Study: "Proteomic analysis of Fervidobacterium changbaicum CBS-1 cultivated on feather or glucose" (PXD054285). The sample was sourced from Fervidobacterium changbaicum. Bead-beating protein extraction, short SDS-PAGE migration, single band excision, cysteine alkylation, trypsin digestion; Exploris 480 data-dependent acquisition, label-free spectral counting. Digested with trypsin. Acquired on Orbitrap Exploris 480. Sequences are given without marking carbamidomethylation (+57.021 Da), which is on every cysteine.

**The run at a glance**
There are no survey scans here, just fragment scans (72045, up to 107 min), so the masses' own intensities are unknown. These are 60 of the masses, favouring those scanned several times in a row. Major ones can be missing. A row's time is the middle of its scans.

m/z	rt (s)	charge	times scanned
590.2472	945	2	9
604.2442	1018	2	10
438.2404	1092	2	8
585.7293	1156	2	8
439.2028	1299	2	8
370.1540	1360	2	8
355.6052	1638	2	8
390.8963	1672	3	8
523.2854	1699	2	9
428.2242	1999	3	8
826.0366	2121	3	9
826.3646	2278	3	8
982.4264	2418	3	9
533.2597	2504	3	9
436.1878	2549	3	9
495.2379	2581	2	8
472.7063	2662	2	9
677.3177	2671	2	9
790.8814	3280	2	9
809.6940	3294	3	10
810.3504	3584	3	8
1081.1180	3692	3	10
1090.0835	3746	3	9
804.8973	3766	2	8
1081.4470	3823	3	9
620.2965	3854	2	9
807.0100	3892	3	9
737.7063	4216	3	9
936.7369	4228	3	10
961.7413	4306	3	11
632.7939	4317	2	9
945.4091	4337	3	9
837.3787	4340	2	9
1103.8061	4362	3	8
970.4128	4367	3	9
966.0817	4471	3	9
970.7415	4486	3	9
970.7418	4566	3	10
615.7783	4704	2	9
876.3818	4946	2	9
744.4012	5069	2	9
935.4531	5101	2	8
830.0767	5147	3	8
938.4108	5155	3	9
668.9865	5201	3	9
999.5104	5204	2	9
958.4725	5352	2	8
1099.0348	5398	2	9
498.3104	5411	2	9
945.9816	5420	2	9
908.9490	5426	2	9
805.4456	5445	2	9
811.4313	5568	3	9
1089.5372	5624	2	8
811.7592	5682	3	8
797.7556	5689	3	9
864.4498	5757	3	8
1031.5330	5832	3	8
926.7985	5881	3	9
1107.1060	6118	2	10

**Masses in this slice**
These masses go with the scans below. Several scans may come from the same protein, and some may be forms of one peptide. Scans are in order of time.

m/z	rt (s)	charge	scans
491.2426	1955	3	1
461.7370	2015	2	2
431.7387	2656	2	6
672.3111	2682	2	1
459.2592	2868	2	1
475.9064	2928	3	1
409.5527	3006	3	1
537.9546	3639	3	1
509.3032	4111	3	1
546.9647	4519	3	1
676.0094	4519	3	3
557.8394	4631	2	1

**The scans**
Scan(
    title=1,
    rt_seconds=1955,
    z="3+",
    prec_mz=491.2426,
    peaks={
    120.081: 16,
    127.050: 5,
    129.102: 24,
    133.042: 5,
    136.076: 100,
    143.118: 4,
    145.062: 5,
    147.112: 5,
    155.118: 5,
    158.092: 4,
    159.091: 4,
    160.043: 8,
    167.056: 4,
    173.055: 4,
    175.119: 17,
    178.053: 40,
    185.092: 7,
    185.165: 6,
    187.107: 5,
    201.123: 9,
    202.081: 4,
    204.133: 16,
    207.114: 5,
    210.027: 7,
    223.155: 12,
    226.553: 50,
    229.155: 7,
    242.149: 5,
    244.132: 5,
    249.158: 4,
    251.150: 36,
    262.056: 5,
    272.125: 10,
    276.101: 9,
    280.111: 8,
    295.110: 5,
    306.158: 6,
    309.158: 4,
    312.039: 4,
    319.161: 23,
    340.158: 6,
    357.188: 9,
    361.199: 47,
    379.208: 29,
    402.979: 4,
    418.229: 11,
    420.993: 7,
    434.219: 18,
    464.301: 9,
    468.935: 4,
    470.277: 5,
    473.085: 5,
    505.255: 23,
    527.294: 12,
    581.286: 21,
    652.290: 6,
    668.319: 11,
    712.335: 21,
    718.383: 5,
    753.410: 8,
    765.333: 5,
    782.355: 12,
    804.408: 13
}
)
Call: KGGNIGYNYAQMR
Match confidence: 99%
Protein: Probable endonuclease 4 (nfo, A0ABX5QS49)
Peak identities: 175.119 y(1)+; 306.158 y(2)+; 434.219 y(3)+; 505.255 y(4)+; 668.319 y(5)+; 782.355 y(6)+; 357.188 b(4)+; 470.277 b(5)+; 527.294 b(6)+; 804.408 b(8)+; 158.092 y(1)-NH3+; 765.333 y(6)-NH3+; 340.158 b(4)-NH3+; 136.076 Imm-Y

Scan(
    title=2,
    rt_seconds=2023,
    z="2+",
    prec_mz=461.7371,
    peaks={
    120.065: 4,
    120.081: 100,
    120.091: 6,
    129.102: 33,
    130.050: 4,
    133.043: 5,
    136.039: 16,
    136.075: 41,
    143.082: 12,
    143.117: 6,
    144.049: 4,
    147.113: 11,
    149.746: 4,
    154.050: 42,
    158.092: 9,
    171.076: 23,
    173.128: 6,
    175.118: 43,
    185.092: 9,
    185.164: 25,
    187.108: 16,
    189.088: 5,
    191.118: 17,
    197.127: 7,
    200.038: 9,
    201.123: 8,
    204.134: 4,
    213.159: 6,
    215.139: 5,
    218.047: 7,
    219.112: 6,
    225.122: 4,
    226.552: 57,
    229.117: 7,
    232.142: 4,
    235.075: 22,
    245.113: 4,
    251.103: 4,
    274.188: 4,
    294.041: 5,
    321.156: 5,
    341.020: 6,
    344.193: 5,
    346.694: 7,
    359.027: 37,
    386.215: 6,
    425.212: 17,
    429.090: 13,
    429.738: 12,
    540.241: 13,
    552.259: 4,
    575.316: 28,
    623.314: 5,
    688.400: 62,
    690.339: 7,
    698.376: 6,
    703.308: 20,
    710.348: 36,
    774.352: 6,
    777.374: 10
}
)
Call: unidentified

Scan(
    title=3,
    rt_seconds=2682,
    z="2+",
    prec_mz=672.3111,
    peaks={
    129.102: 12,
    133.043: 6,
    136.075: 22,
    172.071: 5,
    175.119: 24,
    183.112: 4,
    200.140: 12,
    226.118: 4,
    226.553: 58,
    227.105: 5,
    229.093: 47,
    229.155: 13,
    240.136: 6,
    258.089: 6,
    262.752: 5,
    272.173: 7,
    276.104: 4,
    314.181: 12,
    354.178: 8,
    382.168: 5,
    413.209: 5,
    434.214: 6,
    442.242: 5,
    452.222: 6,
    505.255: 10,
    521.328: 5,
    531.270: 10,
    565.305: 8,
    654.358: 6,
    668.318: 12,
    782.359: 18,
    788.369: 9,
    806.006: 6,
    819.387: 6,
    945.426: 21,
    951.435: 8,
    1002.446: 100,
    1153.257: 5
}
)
Compared with scan 1, this peptide measures about 128.10 Da lighter. The peaks in common include that scan's y(1)+, y(3)+, y(4)+, y(5)+ and y(6)+. Shifted by that mass: scan 1's b(4)+ to 229.093 (b(3)+ here).
Call: GGNIGYNYAQMR
Match confidence: 99%
Protein: Probable endonuclease 4 (nfo, A0ABX5QS49)
Peak identities: 175.119 y(1)+; 434.214 y(3)+; 505.255 y(4)+; 668.318 y(5)+; 782.359 y(6)+; 945.426 y(7)+; 1002.446 y(8)+; 229.093 b(3)+; 382.168 b(5)-NH3+; 172.071 internal GN; 136.075 Imm-Y

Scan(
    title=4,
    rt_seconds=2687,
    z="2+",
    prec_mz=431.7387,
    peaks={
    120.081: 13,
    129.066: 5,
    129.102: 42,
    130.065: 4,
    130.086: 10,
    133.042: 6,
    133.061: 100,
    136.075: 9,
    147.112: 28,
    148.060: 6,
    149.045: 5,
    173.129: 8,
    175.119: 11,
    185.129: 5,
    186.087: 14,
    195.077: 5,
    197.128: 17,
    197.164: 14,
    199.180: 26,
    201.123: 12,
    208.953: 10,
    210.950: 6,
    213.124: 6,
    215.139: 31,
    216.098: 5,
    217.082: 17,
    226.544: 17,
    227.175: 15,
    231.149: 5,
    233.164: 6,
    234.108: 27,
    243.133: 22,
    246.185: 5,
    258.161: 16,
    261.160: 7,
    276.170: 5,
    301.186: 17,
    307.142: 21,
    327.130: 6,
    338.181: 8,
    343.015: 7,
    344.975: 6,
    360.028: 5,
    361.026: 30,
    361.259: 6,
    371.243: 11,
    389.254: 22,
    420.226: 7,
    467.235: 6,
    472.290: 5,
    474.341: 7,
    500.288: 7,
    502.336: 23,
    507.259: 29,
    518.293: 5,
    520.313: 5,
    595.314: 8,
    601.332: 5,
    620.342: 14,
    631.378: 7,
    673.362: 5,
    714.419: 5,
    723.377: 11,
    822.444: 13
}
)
Call: EIISLCK
Match confidence: 98%
Protein: Probable endonuclease 4 (nfo, A0ABX5QS49)
Peak identities: 147.112 y(1)+; 307.142 y(2)+; 420.226 y(3)+; 507.259 y(4)+; 620.342 y(5)+; 243.133 b(2)+; 129.102 y(1)-H2O+; 130.086 y(1)-NH3+; 215.139 a(2)+; 133.042 Imm-C(cam)

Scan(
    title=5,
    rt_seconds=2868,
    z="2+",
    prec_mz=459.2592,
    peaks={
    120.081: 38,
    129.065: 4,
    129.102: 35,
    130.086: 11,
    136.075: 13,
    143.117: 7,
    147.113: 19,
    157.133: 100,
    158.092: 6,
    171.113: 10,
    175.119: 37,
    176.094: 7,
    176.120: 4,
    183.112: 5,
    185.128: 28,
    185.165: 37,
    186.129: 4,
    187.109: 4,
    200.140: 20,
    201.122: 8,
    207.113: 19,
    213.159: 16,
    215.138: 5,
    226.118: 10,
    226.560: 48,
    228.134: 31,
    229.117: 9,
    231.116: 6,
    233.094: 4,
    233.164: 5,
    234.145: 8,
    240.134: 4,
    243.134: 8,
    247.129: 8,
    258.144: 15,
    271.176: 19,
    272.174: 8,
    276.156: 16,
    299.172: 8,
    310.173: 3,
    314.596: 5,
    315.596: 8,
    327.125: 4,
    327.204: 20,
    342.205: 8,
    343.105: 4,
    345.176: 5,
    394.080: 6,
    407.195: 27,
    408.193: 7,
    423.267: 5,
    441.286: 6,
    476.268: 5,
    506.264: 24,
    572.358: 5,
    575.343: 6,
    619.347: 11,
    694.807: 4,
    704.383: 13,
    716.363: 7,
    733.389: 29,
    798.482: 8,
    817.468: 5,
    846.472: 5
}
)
Call: ALNIVMEK
Match confidence: 99%
Protein: Probable endonuclease 4 (nfo, A0ABX5QS49)
Peak identities: 147.113 y(1)+; 276.156 y(2)+; 407.195 y(3)+; 506.264 y(4)+; 619.347 y(5)+; 310.173 y(5)++; 733.389 y(6)+; 846.472 y(7)+; 185.128 b(2)+; 299.172 b(3)+; 129.102 y(1)-H2O+; 130.086 y(1)-NH3+; 258.144 y(2)-H2O+; 716.363 y(6)-NH3+; 157.133 a(2)+; 271.176 a(3)+; 327.204 internal NIV; 186.129 b(2)+ isotope

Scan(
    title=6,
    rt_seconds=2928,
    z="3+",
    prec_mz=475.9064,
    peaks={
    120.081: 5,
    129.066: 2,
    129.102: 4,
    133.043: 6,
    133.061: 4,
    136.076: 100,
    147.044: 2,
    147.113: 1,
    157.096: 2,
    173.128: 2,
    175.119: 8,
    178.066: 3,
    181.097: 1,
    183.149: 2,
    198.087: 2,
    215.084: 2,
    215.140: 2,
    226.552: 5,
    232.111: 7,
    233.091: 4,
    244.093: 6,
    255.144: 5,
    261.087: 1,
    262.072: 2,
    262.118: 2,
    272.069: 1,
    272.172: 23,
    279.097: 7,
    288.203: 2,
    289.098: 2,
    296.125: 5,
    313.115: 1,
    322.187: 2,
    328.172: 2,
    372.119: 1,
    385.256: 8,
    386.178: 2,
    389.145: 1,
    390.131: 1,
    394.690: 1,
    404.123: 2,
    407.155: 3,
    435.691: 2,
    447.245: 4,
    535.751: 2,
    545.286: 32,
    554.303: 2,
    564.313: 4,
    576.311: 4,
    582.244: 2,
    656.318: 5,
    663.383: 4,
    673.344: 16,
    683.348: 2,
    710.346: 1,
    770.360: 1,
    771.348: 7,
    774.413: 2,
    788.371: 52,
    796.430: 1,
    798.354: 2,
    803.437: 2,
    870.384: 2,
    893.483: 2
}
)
Call: EIISLCKYEDR
Match confidence: 95%
Protein: Probable endonuclease 4 (nfo, A0ABX5QS49)
Peak identities: 175.119 y(1)+; 582.244 y(4)+; 710.346 y(5)+; 870.384 y(6)+; 435.691 y(6)++; 535.751 y(8)++; 215.140 a(2)+; 133.043 Imm-C(cam); 136.076 Imm-Y

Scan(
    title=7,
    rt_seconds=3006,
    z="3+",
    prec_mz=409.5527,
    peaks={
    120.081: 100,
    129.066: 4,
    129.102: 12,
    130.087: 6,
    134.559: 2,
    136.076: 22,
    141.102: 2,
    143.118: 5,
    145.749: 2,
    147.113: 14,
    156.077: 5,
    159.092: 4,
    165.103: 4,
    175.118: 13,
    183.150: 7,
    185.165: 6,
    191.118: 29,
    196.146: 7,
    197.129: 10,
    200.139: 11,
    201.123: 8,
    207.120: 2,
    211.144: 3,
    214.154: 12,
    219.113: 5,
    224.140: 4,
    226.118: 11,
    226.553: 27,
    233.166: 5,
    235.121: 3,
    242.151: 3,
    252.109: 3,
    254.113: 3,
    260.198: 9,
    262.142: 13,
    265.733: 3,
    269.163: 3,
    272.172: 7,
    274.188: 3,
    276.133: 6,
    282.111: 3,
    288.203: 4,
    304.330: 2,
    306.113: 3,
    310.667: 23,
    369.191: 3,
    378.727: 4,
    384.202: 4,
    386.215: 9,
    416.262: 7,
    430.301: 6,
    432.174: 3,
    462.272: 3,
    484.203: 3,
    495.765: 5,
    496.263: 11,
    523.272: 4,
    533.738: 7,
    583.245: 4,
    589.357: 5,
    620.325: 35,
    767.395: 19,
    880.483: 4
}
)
Call: AFQIFPHNPR
Match confidence: 99%
Protein: Probable endonuclease 4 (nfo, A0ABX5QS49)
Peak identities: 175.118 y(1)+; 272.172 y(2)+; 386.215 y(3)+; 523.272 y(4)+; 262.142 y(4)++; 620.325 y(5)+; 310.667 y(5)++; 767.395 y(6)+; 384.202 y(6)++; 880.483 y(7)+; 219.113 b(2)+; 369.191 y(3)-NH3+; 496.263 y(8)-NH3++; 191.118 a(2)+; 214.154 internal QI-CO; 235.121 internal PH; 242.151 internal QI; 252.109 internal HN; 276.133 internal FQ; 120.081 Imm-F

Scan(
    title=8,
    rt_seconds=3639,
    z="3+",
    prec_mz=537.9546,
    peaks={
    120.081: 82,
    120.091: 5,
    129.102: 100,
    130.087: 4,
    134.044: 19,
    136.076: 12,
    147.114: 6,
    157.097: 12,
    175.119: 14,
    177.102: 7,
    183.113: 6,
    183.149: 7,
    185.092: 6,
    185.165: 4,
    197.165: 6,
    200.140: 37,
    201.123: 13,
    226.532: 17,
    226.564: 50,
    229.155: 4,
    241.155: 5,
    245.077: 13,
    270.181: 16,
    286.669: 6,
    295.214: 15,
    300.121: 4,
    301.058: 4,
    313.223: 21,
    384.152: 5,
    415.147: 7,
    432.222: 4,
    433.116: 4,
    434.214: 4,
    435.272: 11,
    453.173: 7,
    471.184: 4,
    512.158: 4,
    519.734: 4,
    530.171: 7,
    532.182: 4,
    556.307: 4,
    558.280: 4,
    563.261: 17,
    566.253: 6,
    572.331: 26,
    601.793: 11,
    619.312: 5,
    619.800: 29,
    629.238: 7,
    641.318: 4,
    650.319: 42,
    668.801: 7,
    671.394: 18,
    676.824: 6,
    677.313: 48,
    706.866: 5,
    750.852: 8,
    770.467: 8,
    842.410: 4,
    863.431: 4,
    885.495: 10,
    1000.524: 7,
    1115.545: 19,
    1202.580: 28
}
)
Call: AKLPSDDDVVHFLR
Match confidence: 99%
Protein: Probable endonuclease 4 (nfo, A0ABX5QS49)
Peak identities: 175.119 y(1)+; 435.272 y(3)+; 572.331 y(4)+; 286.669 y(4)++; 671.394 y(5)+; 770.467 y(6)+; 885.495 y(7)+; 1000.524 y(8)+; 1115.545 y(9)+; 558.280 y(9)++; 1202.580 y(10)+; 601.793 y(10)++; 650.319 y(11)++; 706.866 y(12)++; 200.140 b(2)+; 313.223 b(3)+; 641.318 y(11)-H2O++; 183.113 b(2)-NH3+; 295.214 b(3)-H2O+; 157.097 internal PS-CO; 185.092 internal PS; 300.121 internal PSD; 415.147 internal PSDD; 530.171 internal PSDDD; 629.238 internal PSDDDV; 120.081 Imm-F

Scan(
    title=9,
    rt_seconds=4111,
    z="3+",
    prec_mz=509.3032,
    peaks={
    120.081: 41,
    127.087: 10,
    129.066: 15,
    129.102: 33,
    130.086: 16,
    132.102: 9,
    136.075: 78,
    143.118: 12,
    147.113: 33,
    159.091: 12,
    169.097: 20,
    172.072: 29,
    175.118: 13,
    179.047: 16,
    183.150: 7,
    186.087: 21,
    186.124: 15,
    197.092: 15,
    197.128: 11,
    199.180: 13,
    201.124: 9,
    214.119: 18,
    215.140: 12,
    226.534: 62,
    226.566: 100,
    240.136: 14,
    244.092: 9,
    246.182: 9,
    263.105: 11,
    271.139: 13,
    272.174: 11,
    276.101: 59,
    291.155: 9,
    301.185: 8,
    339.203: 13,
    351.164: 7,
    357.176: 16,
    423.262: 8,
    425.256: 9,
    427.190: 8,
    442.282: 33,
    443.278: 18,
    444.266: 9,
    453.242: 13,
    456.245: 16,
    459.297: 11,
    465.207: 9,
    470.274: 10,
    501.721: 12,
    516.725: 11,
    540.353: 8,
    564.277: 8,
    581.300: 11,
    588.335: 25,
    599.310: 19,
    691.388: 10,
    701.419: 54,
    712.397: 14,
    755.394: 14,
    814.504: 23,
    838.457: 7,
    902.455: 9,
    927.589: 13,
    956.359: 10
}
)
Call: EKNVQILLENVVK
Match confidence: 99%
Protein: Probable endonuclease 4 (nfo, A0ABX5QS49)
Peak identities: 147.113 y(1)+; 246.182 y(2)+; 459.297 y(4)+; 588.335 y(5)+; 701.419 y(6)+; 814.504 y(7)+; 927.589 y(8)+; 599.310 b(5)+; 712.397 b(6)+; 129.102 y(1)-H2O+; 130.086 y(1)-NH3+; 240.136 b(2)-H2O+; 453.242 b(4)-H2O+; 581.300 b(5)-H2O+; 291.155 b(5)-H2O++; 357.176 internal LEN; 456.245 internal LENV; 470.274 internal KNVQ

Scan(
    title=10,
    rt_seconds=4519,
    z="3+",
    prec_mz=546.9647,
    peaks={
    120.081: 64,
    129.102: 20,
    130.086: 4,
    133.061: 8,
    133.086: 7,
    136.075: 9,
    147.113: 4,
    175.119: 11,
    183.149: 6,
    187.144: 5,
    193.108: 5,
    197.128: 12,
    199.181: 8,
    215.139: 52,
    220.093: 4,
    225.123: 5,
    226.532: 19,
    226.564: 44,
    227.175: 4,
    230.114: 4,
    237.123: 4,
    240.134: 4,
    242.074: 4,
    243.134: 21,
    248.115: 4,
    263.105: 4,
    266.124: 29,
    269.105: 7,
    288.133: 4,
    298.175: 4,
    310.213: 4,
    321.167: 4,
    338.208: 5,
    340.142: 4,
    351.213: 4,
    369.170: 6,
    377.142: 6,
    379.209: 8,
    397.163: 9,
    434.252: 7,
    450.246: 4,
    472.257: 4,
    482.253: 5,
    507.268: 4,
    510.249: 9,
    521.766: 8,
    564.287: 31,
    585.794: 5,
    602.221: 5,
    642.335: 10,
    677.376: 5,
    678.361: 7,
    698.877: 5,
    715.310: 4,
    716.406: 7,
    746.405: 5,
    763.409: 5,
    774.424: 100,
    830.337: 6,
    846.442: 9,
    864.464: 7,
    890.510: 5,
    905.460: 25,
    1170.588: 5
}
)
Call: ELILGAHMPIGGGFAR
Match confidence: 95%
Protein: Probable endonuclease 4 (nfo, A0ABX5QS49)
Peak identities: 175.119 y(1)+; 450.246 y(4)+; 507.268 y(5)+; 564.287 y(6)+; 677.376 y(7)+; 774.424 y(8)+; 905.460 y(9)+; 521.766 y(10)++; 1170.588 y(12)+; 585.794 y(12)++; 642.335 y(13)++; 698.877 y(14)++; 243.134 b(2)+; 379.209 y(8)-NH3++; 225.123 b(2)-H2O+; 338.208 b(3)-H2O+; 716.406 b(7)-H2O+; 215.139 a(2)+; 199.181 internal LI-CO; 227.175 internal LI; 266.124 internal GAH; 269.105 internal HM; 340.142 internal AHM; 397.163 internal GAHM; 120.081 Imm-F

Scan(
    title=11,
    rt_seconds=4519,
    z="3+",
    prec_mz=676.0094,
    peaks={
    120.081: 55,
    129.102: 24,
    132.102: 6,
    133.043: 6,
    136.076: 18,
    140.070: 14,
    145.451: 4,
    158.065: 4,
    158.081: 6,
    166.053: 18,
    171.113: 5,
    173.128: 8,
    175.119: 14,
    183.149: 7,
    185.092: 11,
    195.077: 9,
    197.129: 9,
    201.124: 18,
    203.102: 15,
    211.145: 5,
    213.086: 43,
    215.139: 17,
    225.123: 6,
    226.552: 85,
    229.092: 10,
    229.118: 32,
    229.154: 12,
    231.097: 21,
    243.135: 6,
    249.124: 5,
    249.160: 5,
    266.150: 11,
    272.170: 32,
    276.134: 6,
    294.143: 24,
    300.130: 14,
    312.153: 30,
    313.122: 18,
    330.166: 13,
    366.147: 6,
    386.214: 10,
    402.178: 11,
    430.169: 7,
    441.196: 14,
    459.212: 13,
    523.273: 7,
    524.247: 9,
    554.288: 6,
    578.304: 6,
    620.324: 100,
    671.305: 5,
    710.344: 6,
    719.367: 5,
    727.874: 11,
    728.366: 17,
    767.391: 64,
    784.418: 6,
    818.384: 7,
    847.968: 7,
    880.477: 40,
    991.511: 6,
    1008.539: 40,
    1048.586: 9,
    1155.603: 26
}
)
Relative to scan 7, this peptide measures about 799.37 Da heavier. Recurring here: scan 7's y(1)+, y(2)+, y(3)+, y(4)+, y(5)+, y(6)+ and y(7)+.
Call: ETVEIGGNAFQIFPHNPR
Match confidence: 99%
Protein: Probable endonuclease 4 (nfo, A0ABX5QS49)
Peak identities: 175.119 y(1)+; 272.170 y(2)+; 386.214 y(3)+; 523.273 y(4)+; 620.324 y(5)+; 767.391 y(6)+; 880.477 y(7)+; 1008.539 y(8)+; 1155.603 y(9)+; 578.304 y(9)++; 727.874 y(13)++; 231.097 b(2)+; 330.166 b(3)+; 459.212 b(4)+; 991.511 y(8)-NH3+; 213.086 b(2)-H2O+; 312.153 b(3)-H2O+; 441.196 b(4)-H2O+; 203.102 a(2)+; 171.113 internal IG; 173.128 internal TV-CO; 201.124 internal TV; 215.139 internal EI-CO; 225.123 internal EI-H2O; 229.092 internal GGN; 229.118 internal VE; 243.135 internal EI; 276.134 internal FQ; 300.130 internal GGNA; 120.081 Imm-F

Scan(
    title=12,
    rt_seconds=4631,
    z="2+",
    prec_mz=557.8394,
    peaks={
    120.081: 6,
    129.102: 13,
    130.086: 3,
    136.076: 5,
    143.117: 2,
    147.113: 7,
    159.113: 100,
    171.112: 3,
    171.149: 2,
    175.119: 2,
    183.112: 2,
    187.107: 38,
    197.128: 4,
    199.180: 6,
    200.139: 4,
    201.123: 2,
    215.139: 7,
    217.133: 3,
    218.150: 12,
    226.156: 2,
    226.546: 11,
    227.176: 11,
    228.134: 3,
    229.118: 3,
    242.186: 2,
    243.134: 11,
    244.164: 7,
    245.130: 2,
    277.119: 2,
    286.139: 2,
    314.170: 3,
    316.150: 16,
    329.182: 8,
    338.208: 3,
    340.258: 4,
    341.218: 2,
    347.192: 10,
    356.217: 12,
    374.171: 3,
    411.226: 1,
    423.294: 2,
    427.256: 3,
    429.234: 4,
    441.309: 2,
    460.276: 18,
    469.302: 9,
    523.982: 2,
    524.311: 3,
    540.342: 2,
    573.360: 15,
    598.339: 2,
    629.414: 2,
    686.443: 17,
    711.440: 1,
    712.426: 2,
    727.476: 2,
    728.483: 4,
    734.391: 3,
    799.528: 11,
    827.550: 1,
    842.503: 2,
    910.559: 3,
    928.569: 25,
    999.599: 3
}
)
Call: SVELLIIEAK
Match confidence: 99%
Protein: Probable endonuclease 4 (nfo, A0ABX5QS49)
Peak identities: 147.113 y(1)+; 218.150 y(2)+; 347.192 y(3)+; 460.276 y(4)+; 573.360 y(5)+; 686.443 y(6)+; 799.528 y(7)+; 928.569 y(8)+; 187.107 b(2)+; 316.150 b(3)+; 429.234 b(4)+; 129.102 y(1)-H2O+; 130.086 y(1)-NH3+; 200.139 y(2)-H2O+; 201.123 y(2)-NH3+; 329.182 y(3)-H2O+; 910.559 y(8)-H2O+; 411.226 b(4)-H2O+; 524.311 b(5)-H2O+; 159.113 a(2)+; 199.180 internal LL-CO; 215.139 internal EL-CO; 227.176 internal LL; 229.118 internal VE; 243.134 internal EL; 314.170 internal IEA; 338.208 internal ELL-H2O; 340.258 internal LLI; 356.217 internal ELL; 427.256 internal IIEA; 469.302 internal ELLI

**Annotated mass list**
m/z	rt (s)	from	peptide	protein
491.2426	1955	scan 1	KGGNIGYNYAQMR	nfo
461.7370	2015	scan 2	unlabelled	-
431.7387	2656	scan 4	EIISLCK	nfo
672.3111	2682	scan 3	GGNIGYNYAQMR	nfo
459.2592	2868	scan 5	ALNIVMEK	nfo
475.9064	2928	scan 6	EIISLCKYEDR	nfo
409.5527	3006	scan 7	AFQIFPHNPR	nfo
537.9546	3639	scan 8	AKLPSDDDVVHFLR	nfo
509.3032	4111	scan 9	EKNVQILLENVVK	nfo
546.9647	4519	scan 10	ELILGAHMPIGGGFAR	nfo
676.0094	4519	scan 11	ETVEIGGNAFQIFPHNPR	nfo
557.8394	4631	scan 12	SVELLIIEAK	nfo

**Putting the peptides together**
- Scans 1, 3, 4, 5, 6, 7, 8, 9, 10, 11 and 12: 11 peptides of Probable endonuclease 4 (nfo, A0ABX5QS49). These scans cover residues 9-24, 28-45, 49-62, 95-104 and 136-180 of its 291 residues.